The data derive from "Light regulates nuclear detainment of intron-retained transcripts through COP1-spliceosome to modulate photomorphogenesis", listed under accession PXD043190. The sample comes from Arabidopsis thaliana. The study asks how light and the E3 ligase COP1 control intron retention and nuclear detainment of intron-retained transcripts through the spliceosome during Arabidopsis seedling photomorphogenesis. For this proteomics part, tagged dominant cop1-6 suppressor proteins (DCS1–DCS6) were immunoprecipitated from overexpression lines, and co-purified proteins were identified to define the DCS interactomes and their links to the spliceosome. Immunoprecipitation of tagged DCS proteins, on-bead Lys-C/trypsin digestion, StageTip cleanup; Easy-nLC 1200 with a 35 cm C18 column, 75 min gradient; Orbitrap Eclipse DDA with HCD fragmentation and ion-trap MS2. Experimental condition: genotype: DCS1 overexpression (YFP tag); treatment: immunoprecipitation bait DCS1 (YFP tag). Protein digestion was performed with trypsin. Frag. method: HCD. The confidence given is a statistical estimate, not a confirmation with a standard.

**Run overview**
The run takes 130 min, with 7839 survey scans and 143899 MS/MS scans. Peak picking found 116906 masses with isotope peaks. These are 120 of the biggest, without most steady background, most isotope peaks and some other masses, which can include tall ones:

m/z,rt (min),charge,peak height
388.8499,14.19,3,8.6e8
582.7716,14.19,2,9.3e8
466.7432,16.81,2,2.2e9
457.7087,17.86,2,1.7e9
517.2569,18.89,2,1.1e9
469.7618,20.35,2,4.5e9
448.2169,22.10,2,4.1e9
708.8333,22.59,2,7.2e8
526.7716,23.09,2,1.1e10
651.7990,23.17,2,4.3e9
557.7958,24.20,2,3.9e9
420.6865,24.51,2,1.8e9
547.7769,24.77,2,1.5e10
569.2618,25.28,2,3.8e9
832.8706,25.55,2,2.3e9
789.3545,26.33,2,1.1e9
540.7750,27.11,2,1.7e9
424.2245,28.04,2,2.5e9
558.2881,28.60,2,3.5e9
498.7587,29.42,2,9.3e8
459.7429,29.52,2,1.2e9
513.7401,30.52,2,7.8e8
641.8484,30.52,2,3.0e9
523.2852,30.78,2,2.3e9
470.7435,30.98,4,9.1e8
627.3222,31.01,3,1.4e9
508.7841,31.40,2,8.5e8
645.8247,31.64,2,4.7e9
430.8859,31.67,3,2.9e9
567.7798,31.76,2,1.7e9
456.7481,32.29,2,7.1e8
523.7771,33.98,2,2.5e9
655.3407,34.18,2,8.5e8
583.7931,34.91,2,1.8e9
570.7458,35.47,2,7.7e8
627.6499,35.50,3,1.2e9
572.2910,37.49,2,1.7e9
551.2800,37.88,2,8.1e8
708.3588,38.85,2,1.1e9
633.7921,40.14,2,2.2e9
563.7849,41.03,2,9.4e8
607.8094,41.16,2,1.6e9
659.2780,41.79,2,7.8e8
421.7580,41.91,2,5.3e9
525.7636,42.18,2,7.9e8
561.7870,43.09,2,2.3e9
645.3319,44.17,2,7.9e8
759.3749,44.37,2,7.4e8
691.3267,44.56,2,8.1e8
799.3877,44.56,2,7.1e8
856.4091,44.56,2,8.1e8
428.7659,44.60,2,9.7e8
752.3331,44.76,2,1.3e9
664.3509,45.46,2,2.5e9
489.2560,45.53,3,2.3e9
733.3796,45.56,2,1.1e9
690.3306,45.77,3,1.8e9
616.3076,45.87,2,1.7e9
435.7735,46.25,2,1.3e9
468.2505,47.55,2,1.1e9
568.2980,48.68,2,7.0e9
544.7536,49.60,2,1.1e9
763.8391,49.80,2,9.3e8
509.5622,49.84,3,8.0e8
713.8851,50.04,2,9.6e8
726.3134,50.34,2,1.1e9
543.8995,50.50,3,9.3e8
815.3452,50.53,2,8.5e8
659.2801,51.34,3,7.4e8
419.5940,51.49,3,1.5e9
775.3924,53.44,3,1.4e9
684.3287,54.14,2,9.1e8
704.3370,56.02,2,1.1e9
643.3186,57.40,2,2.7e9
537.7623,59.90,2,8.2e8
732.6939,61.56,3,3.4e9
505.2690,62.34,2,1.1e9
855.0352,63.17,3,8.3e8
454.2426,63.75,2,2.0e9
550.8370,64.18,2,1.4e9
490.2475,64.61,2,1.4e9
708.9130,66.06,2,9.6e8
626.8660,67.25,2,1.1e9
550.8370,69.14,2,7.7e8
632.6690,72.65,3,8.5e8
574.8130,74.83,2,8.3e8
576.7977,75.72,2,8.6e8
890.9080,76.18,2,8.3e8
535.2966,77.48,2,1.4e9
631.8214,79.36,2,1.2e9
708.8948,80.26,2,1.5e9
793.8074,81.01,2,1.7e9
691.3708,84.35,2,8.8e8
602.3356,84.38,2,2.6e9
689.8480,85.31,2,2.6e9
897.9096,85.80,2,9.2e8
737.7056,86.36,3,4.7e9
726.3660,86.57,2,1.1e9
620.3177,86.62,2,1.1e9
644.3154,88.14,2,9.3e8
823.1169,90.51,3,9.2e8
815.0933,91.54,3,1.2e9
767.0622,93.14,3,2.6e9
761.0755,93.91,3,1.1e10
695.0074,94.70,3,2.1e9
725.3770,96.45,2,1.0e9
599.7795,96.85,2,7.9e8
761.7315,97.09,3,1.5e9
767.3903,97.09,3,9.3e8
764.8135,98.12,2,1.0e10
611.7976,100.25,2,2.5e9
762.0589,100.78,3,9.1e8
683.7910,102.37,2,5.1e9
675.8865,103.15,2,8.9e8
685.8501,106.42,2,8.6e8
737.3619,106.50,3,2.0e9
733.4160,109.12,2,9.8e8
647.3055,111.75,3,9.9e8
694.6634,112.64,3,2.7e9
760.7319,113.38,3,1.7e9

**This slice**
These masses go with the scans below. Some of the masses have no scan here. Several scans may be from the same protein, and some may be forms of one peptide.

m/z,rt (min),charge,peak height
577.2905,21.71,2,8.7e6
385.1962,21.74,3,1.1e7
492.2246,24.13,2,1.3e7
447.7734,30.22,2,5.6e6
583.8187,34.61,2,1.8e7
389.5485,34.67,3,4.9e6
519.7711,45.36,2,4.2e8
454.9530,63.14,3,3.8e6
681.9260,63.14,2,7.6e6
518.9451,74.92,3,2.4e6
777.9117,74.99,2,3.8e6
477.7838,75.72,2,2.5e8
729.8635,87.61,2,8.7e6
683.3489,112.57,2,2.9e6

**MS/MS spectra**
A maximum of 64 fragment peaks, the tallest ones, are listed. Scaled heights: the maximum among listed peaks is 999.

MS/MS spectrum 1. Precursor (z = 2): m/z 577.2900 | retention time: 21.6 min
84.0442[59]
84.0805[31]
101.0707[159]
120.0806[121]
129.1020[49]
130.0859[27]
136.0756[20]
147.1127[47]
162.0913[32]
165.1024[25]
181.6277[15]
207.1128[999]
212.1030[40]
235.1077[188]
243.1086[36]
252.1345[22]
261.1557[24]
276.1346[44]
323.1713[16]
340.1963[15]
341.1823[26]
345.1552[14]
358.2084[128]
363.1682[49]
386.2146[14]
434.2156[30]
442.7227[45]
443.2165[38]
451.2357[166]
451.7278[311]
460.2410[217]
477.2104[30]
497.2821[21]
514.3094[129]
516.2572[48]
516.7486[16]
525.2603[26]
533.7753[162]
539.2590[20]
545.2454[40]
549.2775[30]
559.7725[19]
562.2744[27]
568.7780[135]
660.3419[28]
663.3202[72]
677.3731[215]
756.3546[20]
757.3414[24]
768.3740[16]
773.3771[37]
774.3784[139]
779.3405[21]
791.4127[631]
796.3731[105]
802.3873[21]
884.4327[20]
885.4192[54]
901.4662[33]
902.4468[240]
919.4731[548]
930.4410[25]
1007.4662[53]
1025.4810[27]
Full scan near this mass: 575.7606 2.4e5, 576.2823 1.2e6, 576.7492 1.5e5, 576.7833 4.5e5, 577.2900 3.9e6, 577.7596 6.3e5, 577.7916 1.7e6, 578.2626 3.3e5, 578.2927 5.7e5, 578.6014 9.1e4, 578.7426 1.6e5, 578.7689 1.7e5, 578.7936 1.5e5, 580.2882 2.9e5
Explained peaks: 147.1127 y1 +K, 261.1557 y2 +N, 358.2084 y3 +P, 514.3094 y4 +R, 677.3731 y5 +Y, 791.4127 y6 +N, 919.4731 y7 +Q, 460.2410 y7^2, 533.7753 y8^2 +F, 235.1077 b2 +SF, 363.1682 b3 +Q, 477.2104 b4 +N, 796.3731 b6 +YR, 1007.4662 b8 +PN, 129.1020 y1-18, 130.0859 y1-17, 340.1963 y3-18, 341.1823 y3-17, 497.2821 y4-17, 660.3419 y5-17, 902.4468 y7-17, 451.7278 y7-17^2, 525.2603 y8-17^2, 345.1552 b3-18, 779.3405 b6-17, 207.1128 a2, 768.3740 a6, 568.7780 prec-17^2, 212.1030 internal-PN, 243.1086 internal-QN, 276.1346 internal-FQ, 434.2156 internal-NYR, 562.2744 internal-QNYR, 84.0442 imm(Q-17), 84.0805 imm(K-17), 101.0707 imm(Q), 120.0806 imm(F), 136.0756 imm(Y)
Top hit: SFQNYRPNK (0.99)

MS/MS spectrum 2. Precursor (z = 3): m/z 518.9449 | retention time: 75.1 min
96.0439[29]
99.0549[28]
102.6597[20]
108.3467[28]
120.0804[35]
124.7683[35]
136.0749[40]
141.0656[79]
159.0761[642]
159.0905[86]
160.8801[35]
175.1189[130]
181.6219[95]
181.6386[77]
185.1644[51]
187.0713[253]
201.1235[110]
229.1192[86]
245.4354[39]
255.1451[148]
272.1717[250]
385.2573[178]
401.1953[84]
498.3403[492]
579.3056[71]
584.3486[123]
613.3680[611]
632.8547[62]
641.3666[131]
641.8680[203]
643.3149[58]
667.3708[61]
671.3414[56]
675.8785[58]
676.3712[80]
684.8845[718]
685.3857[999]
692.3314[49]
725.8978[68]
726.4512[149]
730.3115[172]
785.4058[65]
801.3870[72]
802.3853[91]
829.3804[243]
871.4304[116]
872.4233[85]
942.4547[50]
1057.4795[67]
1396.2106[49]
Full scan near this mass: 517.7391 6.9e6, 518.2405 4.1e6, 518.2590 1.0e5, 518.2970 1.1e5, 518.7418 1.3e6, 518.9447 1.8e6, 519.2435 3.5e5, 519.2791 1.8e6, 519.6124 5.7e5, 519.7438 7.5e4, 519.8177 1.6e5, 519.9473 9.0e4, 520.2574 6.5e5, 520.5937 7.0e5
Explained peaks: 175.1189 y1 +R, 272.1717 y2 +P, 385.2573 y3 +I, 498.3403 y4 +I, 613.3680 y5 +D, 726.4512 y6 +I, 584.3486 y10^2, 641.3666 y11^2 +N, 684.8845 y12^2 +S, 187.0713 b2 +DA, 730.3115 b7, 829.3804 b8 +V, 255.1451 y2-17, 632.8547 y11-17^2, 675.8785 y12-18^2, 676.3712 y12-17^2, 159.0761 a2, 801.3870 a8, 201.1235 internal-EV-28, 229.1192 internal-EV, 641.8680 y11^2 M+1, 685.3857 y12^2 M+1
Top hit: DASNGREVIDIIPR (0.99)

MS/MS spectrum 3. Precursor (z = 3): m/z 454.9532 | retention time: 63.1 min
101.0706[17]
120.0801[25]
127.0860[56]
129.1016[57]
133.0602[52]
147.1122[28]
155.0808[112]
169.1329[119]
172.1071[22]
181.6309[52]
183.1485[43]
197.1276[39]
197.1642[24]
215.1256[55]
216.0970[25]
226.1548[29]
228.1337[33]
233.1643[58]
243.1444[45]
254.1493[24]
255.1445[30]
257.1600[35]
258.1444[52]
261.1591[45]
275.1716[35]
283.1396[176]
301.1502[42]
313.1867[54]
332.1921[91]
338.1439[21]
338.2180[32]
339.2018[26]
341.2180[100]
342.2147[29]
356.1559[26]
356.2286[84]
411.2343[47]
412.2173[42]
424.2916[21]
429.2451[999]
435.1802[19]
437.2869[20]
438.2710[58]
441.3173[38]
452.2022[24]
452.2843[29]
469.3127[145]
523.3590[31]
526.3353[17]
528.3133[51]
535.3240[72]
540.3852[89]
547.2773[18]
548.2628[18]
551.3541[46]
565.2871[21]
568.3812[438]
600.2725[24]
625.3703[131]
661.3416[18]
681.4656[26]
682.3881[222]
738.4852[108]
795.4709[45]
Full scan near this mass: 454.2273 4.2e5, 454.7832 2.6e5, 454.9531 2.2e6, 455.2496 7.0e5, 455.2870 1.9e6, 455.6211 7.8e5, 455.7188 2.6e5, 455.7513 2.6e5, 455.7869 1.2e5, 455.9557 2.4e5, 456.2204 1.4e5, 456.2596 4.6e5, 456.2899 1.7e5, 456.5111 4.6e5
Explained peaks: 147.1122 y1 +K, 275.1716 y2 +Q, 332.1921 y3 +G, 429.2451 y4 +P, 215.1256 y4^2, 528.3133 y5 +V, 625.3703 y6 +P, 313.1867 y6^2, 682.3881 y7 +G, 795.4709 y8 +I, 243.1444 b2 +KN, 356.2286 b3 +I, 469.3127 b4 +L, 568.3812 b5 +V, 681.4656 b6 +I, 738.4852 b7 +G, 129.1016 y1-18, 257.1600 y2-18, 258.1444 y2-17, 411.2343 y4-18, 412.2173 y4-17, 338.2180 b3-18, 339.2018 b3-17, 452.2843 b4-17, 226.1548 b4-18^2, 551.3541 b5-17, 441.3173 a4, 540.3852 a5, 127.0860 internal-GP-28, 155.0808 internal-GP, 169.1329 internal-PV-28, 197.1276 internal-PV, 228.1337 internal-NI, 254.1493 internal-GPV, 283.1396 internal-PGQ, 341.2180 internal-NIL, 101.0706 imm(Q)
Top hit: KNILVIGPVPGQK (0.99)

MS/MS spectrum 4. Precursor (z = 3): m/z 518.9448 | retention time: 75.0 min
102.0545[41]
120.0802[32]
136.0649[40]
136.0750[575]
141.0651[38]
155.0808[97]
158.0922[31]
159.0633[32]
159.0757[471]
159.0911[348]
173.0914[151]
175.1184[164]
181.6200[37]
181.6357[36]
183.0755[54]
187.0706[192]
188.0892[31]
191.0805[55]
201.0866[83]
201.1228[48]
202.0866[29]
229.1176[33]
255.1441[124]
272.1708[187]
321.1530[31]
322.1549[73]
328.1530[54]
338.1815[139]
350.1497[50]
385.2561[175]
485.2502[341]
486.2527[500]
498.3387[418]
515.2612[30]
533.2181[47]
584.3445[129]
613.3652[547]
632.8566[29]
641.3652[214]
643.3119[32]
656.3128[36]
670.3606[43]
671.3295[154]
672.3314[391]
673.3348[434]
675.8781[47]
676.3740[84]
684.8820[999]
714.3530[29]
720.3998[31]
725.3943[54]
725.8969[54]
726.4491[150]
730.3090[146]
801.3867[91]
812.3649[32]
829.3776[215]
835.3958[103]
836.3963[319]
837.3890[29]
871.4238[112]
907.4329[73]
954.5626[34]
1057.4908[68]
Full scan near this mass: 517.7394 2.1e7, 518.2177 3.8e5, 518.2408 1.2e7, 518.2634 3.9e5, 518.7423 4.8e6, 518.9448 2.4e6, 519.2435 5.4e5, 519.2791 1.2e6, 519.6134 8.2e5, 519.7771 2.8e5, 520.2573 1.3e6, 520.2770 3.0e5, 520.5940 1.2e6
The same precursor as scan 2 and at about the same time. Recurring here: that scan's y2, y3, y4, y5, y6, y10^2, y11^2 and y12^2.
Explained peaks: 175.1184 y1 +R, 272.1708 y2 +P, 385.2561 y3 +I, 498.3387 y4 +I, 613.3652 y5 +D, 726.4491 y6 +I, 954.5626 y8 +EV, 584.3445 y10^2 +GR, 641.3652 y11^2 +N, 684.8820 y12^2 +S, 720.3998 y13^2 +A, 187.0706 b2 +DA, 730.3090 b7, 829.3776 b8 +V, 1057.4908 b10 +ID, 158.0922 y1-17, 255.1441 y2-17, 632.8566 y11-17^2, 675.8781 y12-18^2, 676.3740 y12-17^2, 159.0757 a2, 801.3867 a8, 201.1228 internal-EV-28, 229.1176 internal-EV, 102.0545 imm(E)
Top hit: DASNGREVIDIIPR (0.99)

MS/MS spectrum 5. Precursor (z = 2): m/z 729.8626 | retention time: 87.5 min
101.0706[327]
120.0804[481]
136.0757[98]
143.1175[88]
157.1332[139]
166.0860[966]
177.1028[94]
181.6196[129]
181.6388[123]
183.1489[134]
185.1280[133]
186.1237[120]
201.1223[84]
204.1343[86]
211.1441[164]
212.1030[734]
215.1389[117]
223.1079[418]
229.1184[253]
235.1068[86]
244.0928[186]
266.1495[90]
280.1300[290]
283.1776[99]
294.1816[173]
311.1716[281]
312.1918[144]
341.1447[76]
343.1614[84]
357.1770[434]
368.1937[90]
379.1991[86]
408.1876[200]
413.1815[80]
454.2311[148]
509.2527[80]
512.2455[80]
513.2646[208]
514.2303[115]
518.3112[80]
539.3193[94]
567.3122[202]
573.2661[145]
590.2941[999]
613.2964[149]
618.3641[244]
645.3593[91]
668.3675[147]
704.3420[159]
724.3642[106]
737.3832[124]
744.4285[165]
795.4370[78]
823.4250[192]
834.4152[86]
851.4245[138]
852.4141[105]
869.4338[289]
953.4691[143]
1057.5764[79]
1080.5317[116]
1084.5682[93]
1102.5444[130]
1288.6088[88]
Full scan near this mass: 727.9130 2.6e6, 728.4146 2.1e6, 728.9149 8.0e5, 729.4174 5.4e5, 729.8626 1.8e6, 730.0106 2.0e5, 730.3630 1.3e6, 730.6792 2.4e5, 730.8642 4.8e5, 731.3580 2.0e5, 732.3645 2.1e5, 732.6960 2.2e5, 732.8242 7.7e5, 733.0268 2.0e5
Explained peaks: 166.0860 y1 +F, 223.1079 y2 +G, 280.1300 y3 +G, 379.1991 y4 +V, 590.2941 y6 +PN, 704.3420 y7 +N, 1102.5444 y11, 229.1184 b2 +LD, 357.1770 b3 +Q, 454.2311 b4 +P, 567.3122 b5 +L, 668.3675 b6 +T, 869.4338 b8 +SN, 1080.5317 b10 +PN, 573.2661 y6-17, 737.3832 b7-18, 851.4245 b8-18, 852.4141 b8-17, 201.1223 a2, 539.3193 a5, 183.1489 internal-PL-28, 211.1441 internal-PL, 212.1030 internal-NP, 215.1389 internal-LT, 244.0928 internal-DQ, 294.1816 internal-PLT-18, 311.1716 internal-PNV, 312.1918 internal-PLT, 341.1447 internal-DQP, 368.1937 internal-PNVG, 413.1815 internal-SNPN, 513.2646 internal-PLTSN, 101.0706 imm(Q), 120.0804 imm(F)
Top hit: LDQPLTSNPNVGGF (0.99)

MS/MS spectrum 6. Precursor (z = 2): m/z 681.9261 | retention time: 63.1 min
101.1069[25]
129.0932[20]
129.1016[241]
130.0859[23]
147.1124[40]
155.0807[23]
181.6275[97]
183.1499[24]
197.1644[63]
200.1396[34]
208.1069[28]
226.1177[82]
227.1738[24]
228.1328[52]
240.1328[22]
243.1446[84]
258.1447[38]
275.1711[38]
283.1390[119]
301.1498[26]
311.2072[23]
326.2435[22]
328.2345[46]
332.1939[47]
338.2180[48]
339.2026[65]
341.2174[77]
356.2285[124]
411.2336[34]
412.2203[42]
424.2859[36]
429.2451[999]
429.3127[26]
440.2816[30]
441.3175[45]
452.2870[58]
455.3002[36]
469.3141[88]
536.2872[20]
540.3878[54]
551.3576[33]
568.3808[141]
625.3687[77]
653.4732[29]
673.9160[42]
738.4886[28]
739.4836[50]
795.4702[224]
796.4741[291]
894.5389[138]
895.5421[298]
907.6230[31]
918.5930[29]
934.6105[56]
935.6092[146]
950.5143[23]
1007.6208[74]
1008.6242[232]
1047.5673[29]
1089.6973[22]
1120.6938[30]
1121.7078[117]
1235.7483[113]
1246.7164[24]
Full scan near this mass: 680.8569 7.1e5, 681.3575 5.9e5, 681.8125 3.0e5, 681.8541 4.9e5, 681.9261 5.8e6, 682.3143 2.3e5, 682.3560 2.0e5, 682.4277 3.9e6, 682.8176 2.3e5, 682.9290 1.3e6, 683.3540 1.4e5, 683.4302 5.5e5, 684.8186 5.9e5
Same neutral mass as scan 3, at another charge and at about the same time. Shared peaks include that scan's b5, b7, y1, y2, y3, y4, y6 and y8.
Explained peaks: 147.1124 y1 +K, 275.1711 y2 +Q, 332.1939 y3 +G, 429.2451 y4 +P, 625.3687 y6 +PV, 795.4702 y8 +IG, 894.5389 y9 +V, 1007.6208 y10 +L, 243.1446 b2 +KN, 356.2285 b3 +I, 469.3141 b4 +L, 568.3808 b5 +V, 738.4886 b7 +IG, 934.6105 b9 +PV, 129.1016 y1-18, 130.0859 y1-17, 258.1447 y2-17, 411.2336 y4-18, 412.2203 y4-17, 226.1177 b2-17, 338.2180 b3-18, 339.2026 b3-17, 452.2870 b4-17, 551.3576 b5-17, 101.1069 a1, 328.2345 a3, 441.3175 a4, 540.3878 a5, 155.0807 internal-GP, 200.1396 internal-NI-28, 227.1738 internal-IL, 228.1328 internal-NI, 283.1390 internal-PGQ, 326.2435 internal-ILV, 341.2174 internal-NIL
Top hit: KNILVIGPVPGQK (0.99)

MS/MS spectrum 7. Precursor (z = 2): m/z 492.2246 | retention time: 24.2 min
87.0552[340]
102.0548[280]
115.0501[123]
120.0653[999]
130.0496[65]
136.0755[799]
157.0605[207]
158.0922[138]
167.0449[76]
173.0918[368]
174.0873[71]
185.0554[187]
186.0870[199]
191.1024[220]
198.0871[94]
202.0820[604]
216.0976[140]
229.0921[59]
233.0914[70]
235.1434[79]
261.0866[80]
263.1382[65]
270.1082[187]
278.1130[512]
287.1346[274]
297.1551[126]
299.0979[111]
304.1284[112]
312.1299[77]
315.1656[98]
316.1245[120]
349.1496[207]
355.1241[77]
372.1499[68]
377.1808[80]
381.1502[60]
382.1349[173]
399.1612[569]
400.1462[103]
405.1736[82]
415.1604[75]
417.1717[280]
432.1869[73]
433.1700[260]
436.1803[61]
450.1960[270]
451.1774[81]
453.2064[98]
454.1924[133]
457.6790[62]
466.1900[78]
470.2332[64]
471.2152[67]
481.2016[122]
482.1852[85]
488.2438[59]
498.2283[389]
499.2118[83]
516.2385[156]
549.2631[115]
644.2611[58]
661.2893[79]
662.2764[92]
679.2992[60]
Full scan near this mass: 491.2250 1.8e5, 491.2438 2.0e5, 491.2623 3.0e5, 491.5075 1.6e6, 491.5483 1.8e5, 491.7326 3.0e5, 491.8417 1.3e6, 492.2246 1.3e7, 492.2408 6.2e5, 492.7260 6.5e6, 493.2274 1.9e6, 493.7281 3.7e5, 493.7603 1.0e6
Explained peaks: 120.0653 y1 +T, 191.1024 y2 +A, 202.0820 b2 +SN, 316.1245 b3 +N, 417.1717 b4 +T, 516.2385 b5 +V, 679.2992 b6 +Y, 102.0548 y1-18, 173.0918 y2-18, 287.1346 y3-18, 450.1960 y4-18, 451.1774 y4-17, 549.2631 y5-18, 185.0554 b2-17, 299.0979 b3-17, 399.1612 b4-18, 400.1462 b4-17, 498.2283 b5-18, 499.2118 b5-17, 661.2893 b6-18, 662.2764 b6-17, 174.0873 a2, 488.2438 a5, 158.0922 internal-NA-28, 186.0870 internal-NA, 198.0871 internal-NT-18, 216.0976 internal-NT, 229.0921 internal-NN, 235.1434 internal-VY-28, 263.1382 internal-VY, 278.1130 internal-YN, 297.1551 internal-NTV-18, 315.1656 internal-NTV, 349.1496 internal-YNA, 377.1808 internal-VYN, 87.0552 imm(N), 136.0755 imm(Y)
Top hit: SNNTVYNAT (0.99)

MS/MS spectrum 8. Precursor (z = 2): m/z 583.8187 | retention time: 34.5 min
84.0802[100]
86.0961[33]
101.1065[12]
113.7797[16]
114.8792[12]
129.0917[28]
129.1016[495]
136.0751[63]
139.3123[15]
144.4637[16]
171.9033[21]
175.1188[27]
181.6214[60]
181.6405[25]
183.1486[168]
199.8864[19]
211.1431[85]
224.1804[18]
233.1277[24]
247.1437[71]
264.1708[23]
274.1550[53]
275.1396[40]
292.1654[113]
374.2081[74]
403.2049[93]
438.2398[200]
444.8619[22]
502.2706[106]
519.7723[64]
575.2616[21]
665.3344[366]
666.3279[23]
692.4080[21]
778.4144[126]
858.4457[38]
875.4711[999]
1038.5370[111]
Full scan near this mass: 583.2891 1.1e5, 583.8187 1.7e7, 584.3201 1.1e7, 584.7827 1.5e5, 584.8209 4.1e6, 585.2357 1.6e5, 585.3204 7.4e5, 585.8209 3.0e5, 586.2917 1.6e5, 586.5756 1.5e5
Explained peaks: 175.1188 y1 +R, 403.2049 y4 +GGN, 502.2706 y5 +V, 665.3344 y6 +Y, 778.4144 y7 +I, 875.4711 y8 +P, 438.2398 y8^2, 1038.5370 y9 +Y, 519.7723 y9^2, 292.1654 b2 +KY, 858.4457 y8-17, 274.1550 b2-18, 275.1396 b2-17, 374.2081 b6-17^2, 101.1065 a1, 264.1708 a2, 183.1486 internal-PI-28, 211.1431 internal-PI, 84.0802 imm(K-17), 86.0961 imm(L/I), 136.0751 imm(Y)
Top hit: KYPIYVGGNR (0.99)

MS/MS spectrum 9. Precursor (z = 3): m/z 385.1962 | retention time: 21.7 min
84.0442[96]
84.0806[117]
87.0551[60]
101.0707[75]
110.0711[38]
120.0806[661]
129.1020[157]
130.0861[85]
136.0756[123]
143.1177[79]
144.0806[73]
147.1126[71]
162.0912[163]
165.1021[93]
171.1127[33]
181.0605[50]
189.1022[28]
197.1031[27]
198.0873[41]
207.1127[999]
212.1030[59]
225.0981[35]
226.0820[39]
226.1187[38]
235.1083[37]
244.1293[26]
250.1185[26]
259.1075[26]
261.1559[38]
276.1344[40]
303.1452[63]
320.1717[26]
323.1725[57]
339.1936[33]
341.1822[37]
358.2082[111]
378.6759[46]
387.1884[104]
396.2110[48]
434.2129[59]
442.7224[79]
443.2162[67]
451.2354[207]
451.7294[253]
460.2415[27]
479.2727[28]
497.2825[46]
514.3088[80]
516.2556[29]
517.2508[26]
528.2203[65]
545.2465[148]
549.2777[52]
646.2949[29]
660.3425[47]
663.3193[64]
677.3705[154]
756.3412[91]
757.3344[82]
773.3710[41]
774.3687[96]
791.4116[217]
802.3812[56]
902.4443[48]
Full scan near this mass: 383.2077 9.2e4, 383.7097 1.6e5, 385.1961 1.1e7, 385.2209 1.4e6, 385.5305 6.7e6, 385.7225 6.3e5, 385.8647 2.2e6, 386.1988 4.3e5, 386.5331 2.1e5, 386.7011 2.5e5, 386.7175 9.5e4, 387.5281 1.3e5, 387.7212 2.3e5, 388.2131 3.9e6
Same neutral mass as scan 1, at another charge and at about the same time. Recurring here: that scan's b2, y1, y2, y3, y4, y5, y6 and y7^2.
Explained peaks: 147.1126 y1 +K, 261.1559 y2 +N, 358.2082 y3 +P, 514.3088 y4 +R, 677.3705 y5 +Y, 339.1936 y5^2, 791.4116 y6 +N, 396.2110 y6^2, 460.2415 y7^2 +Q, 235.1083 b2 +SF, 129.1020 y1-18, 130.0861 y1-17, 244.1293 y2-17, 341.1822 y3-17, 497.2825 y4-17, 660.3425 y5-17, 902.4443 y7-17, 451.7294 y7-17^2, 207.1127 a2, 212.1030 internal-PN, 276.1344 internal-FQ, 320.1717 internal-YR, 434.2129 internal-NYR, 84.0442 imm(Q-17), 84.0806 imm(K-17), 87.0551 imm(N), 101.0707 imm(Q), 120.0806 imm(F), 136.0756 imm(Y)
Top hit: SFQNYRPNK (0.99)

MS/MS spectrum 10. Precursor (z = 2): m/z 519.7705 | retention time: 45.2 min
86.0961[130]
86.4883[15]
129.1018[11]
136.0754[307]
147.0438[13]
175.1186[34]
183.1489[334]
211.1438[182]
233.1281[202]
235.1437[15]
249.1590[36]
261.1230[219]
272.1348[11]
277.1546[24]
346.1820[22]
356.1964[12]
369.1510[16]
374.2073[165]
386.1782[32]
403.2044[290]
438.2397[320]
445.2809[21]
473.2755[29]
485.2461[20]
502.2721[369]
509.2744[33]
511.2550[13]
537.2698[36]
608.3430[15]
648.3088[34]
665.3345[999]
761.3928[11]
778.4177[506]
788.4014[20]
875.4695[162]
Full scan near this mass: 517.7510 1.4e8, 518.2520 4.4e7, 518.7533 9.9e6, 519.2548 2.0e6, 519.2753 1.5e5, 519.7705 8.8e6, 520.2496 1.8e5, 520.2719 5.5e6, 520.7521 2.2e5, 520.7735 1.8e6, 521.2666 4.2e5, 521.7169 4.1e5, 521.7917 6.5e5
Against scan 8, the neutral mass is about 128.10 Da lighter. The peaks in common include that scan's y1, y4, y5, y6, y7, y8 and y8^2.
Explained peaks: 175.1186 y1 +R, 346.1820 y3 +GN, 403.2044 y4 +G, 502.2721 y5 +V, 665.3345 y6 +Y, 778.4177 y7 +I, 875.4695 y8 +P, 438.2397 y8^2, 261.1230 b2 +YP, 374.2073 b3 +I, 537.2698 b4 +Y, 272.1348 y2-17, 386.1782 y4-17, 485.2461 y5-17, 648.3088 y6-17, 761.3928 y7-17, 356.1964 b3-18, 233.1281 a2, 509.2744 a4, 511.2550 prec-17^2, 183.1489 internal-PI-28, 211.1438 internal-PI, 249.1590 internal-IY-28, 277.1546 internal-IY, 473.2755 internal-PIYV, 86.0961 imm(L/I), 136.0754 imm(Y)
Top hit: YPIYVGGNR (0.99)

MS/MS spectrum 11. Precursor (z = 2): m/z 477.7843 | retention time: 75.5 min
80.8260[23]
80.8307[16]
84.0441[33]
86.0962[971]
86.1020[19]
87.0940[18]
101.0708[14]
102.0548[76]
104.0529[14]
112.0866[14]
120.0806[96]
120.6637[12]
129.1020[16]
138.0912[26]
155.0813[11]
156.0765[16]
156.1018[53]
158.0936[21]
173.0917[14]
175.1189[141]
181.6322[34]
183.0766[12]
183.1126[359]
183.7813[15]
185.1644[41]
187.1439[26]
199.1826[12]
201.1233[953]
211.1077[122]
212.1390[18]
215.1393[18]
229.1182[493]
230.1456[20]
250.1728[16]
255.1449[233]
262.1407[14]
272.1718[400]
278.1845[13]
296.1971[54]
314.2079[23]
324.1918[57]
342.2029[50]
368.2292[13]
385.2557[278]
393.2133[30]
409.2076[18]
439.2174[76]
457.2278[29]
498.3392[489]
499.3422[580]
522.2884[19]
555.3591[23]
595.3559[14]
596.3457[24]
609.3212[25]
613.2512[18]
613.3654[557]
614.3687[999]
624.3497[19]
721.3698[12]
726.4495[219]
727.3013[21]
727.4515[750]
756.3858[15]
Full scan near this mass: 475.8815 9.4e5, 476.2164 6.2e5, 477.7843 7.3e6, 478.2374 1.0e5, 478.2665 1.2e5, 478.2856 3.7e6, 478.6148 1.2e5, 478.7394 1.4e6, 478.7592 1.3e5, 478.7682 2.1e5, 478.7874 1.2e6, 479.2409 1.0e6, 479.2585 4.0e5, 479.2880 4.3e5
Against scan 4, the neutral mass is about 600.26 Da lighter. Shared peaks include scan 4's y1, y2, y3, y4, y5 and y6. Moved by the same mass: that scan's b8 to 229.1182 (b2 here), b10 to 457.2278 (b4 here).
Explained peaks: 175.1189 y1 +R, 272.1718 y2 +P, 385.2557 y3 +I, 498.3392 y4 +I, 613.3654 y5 +D, 726.4495 y6 +I, 229.1182 b2 +EV, 342.2029 b3 +I, 457.2278 b4 +D, 158.0936 y1-17, 255.1449 y2-17, 368.2292 y3-17, 595.3559 y5-18, 596.3457 y5-17, 211.1077 b2-18, 324.1918 b3-18, 439.2174 b4-18, 102.0548 a1, 201.1233 a2, 314.2079 a3, 84.0441 imm(E-18), 86.0962 imm(L/I), 112.0866 imm(R-17)
Top hit: EVIDIIPR (0.99)

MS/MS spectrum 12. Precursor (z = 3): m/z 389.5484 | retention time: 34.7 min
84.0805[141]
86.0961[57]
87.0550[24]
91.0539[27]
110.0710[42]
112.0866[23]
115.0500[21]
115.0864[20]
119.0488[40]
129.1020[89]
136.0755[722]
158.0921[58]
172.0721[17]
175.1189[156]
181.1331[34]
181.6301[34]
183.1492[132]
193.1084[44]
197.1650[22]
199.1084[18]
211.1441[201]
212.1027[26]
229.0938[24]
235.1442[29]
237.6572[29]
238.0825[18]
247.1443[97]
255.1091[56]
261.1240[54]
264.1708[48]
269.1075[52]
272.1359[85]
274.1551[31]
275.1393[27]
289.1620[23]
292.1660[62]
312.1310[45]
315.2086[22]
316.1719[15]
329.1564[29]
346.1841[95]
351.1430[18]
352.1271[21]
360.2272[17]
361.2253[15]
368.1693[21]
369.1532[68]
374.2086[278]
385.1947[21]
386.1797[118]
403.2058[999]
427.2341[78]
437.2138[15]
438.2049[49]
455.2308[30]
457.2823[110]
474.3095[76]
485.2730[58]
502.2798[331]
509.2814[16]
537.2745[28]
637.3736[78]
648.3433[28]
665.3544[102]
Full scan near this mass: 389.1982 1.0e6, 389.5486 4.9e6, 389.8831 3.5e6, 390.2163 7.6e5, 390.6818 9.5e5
The same neutral mass as scan 8, at another charge and at about the same time. Recurring here: that scan's b2, y1 and y4.
Explained peaks: 175.1189 y1 +R, 289.1620 y2 +N, 346.1841 y3 +G, 403.2058 y4 +G, 292.1660 b2 +KY, 158.0921 y1-17, 272.1359 y2-17, 329.1564 y3-17, 385.1947 y4-18, 386.1797 y4-17, 274.1551 b2-18, 275.1393 b2-17, 485.2730 b4-17, 648.3433 b5-17, 374.2086 b6-17^2, 264.1708 a2, 361.2253 a3, 115.0500 internal-GG, 172.0721 internal-GN, 183.1492 internal-PI-28, 211.1441 internal-PI, 229.0938 internal-GGN, 261.1240 internal-YP, 537.2745 internal-YPIY, 84.0805 imm(K-17), 86.0961 imm(L/I), 87.0550 imm(N), 112.0866 imm(R-17), 136.0755 imm(Y)
Top hit: KYPIYVGGNR (0.99)

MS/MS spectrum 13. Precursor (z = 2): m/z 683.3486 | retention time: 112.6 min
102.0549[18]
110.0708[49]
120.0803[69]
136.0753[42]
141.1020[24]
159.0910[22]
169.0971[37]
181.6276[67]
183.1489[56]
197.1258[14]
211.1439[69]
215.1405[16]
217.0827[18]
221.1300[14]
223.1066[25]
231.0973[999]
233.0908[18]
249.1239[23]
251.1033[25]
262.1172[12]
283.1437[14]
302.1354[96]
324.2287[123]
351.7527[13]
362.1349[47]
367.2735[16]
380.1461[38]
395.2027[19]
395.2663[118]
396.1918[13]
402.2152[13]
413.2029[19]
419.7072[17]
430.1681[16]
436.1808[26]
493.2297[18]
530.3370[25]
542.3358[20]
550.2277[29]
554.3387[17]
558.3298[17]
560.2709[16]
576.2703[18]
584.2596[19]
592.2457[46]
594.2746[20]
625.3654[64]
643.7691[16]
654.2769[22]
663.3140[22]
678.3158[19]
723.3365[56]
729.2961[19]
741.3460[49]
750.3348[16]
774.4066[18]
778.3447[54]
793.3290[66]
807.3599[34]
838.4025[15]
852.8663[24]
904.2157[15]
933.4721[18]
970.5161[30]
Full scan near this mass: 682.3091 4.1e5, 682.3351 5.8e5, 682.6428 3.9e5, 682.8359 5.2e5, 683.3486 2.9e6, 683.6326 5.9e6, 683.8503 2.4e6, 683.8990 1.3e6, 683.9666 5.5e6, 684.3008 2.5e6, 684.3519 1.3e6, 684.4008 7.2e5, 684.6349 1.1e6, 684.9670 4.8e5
Explained peaks: 231.0973 y2 +PD, 302.1354 y3 +A, 251.1033 b2 +YS, 380.1461 b3 +E, 493.2297 b4 +I, 594.2746 b5 +T, 741.3460 b6 +F, 838.4025 b7 +P, 233.0908 b2-18, 362.1349 b3-18, 576.2703 b5-18, 723.3365 b6-18, 933.4721 b8-18, 223.1066 a2, 141.1020 internal-AP-28, 169.0971 internal-AP, 183.1489 internal-PI-28, 211.1439 internal-PI, 215.1405 internal-IT, 217.0827 internal-SE, 221.1300 internal-TF-28, 249.1239 internal-TF, 324.2287 internal-PIL, 395.2663 internal-PILA, 102.0549 imm(E), 120.0803 imm(F), 136.0753 imm(Y)
Top hit: YSEITFPILAPD (0.99)

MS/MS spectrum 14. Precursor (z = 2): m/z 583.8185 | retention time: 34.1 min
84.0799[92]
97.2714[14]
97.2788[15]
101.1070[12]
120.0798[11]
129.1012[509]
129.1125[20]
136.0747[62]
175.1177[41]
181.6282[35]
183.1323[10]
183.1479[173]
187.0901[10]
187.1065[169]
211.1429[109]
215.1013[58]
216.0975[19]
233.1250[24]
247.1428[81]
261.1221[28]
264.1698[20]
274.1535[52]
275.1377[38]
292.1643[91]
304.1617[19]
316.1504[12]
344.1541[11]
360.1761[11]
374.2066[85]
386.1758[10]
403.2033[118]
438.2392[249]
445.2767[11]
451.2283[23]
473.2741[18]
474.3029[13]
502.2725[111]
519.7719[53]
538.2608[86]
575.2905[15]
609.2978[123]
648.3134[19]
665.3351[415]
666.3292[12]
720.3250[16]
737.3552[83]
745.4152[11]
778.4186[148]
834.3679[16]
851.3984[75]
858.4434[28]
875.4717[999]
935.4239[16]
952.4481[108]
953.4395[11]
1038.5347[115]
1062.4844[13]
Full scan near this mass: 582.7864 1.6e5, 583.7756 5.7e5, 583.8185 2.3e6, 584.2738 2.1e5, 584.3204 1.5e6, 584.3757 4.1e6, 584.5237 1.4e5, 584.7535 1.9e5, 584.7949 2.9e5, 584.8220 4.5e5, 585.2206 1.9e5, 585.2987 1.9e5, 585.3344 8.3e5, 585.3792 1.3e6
Same precursor as scan 8 and at about the same time. The peaks in common include that scan's y4, y5, y6, y7, y8, y8^2, y9 and y9^2.
Explained peaks: 175.1177 y1 +R, 403.2033 y4 +GGN, 502.2725 y5 +V, 665.3351 y6 +Y, 778.4186 y7 +I, 875.4717 y8 +P, 438.2392 y8^2, 1038.5347 y9 +Y, 519.7719 y9^2, 292.1643 b2 +KY, 386.1758 y4-17, 648.3134 y6-17, 858.4434 y8-17, 274.1535 b2-18, 275.1377 b2-17, 374.2066 b6-17^2, 101.1070 a1, 264.1698 a2, 183.1479 internal-PI-28, 211.1429 internal-PI, 261.1221 internal-YP, 473.2741 internal-PIYV, 84.0799 imm(K-17), 129.1125 imm(R), 136.0747 imm(Y)
Top hit: KYPIYVGGNR (0.99)

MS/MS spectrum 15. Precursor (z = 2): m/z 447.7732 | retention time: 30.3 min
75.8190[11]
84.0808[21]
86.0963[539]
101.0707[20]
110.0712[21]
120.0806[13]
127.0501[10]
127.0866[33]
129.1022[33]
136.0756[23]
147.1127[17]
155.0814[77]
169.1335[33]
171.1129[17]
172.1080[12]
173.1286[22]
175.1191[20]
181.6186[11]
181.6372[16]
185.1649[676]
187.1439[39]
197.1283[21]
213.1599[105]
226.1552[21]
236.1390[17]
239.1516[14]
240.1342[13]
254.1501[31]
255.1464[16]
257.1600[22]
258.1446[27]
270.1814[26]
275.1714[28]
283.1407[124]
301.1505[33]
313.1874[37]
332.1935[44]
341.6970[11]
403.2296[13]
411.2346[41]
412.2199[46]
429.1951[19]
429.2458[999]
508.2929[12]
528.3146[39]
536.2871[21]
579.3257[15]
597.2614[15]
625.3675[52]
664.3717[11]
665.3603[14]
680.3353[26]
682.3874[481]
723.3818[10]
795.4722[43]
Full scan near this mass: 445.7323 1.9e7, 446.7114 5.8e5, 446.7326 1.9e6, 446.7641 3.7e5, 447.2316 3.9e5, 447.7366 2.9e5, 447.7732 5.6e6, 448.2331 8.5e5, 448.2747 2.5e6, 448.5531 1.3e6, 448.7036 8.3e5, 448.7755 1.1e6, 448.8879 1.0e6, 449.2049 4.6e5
Compared with scan 6, this peptide measures about 468.31 Da lighter. Recurring here: scan 6's y1, y2, y3, y4, y6 and y8. Shifted by that mass: that scan's b7 to 270.1814 (b3 here).
Explained peaks: 147.1127 y1 +K, 275.1714 y2 +Q, 332.1935 y3 +G, 429.2458 y4 +P, 528.3146 y5 +V, 625.3675 y6 +P, 313.1874 y6^2, 682.3874 y7 +G, 341.6970 y7^2, 795.4722 y8 +I, 213.1599 b2 +VI, 270.1814 b3 +G, 129.1022 y1-18, 257.1600 y2-18, 258.1446 y2-17, 411.2346 y4-18, 412.2199 y4-17, 665.3603 y7-17, 185.1649 a2, 127.0866 internal-GP-28, 155.0814 internal-GP, 169.1335 internal-PV-28, 171.1129 internal-IG, 197.1283 internal-PV, 254.1501 internal-GPV, 283.1407 internal-PGQ, 84.0808 imm(K-17), 86.0963 imm(L/I), 101.0707 imm(Q)
Top hit: VIGPVPGQK (0.99)

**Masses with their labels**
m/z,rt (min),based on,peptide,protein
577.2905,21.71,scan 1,SFQNYRPNK,petA
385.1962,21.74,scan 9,SFQNYRPNK,petA
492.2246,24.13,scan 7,SNNTVYNAT,petA
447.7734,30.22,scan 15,VIGPVPGQK,petA
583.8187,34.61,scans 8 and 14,KYPIYVGGNR,petA
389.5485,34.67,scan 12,KYPIYVGGNR,petA
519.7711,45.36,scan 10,YPIYVGGNR,petA
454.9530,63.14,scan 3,KNILVIGPVPGQK,petA
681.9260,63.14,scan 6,KNILVIGPVPGQK,petA
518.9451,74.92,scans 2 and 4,DASNGREVIDIIPR,petA
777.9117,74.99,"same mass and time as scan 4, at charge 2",DASNGREVIDIIPR,petA
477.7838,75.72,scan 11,EVIDIIPR,petA
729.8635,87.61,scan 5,LDQPLTSNPNVGGF,petA
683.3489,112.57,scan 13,YSEITFPILAPD,petA

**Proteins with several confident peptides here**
- Scans 1, 2, 3, 4, 5, 6, 7, 8, 9, 10, 11, 12, 13, 14 and 15: 10 peptides of Cytochrome f (petA, P56771). These scans cover residues 136-169, 180-189, 201-209, 231-244 and 258-271 of its 320 residues.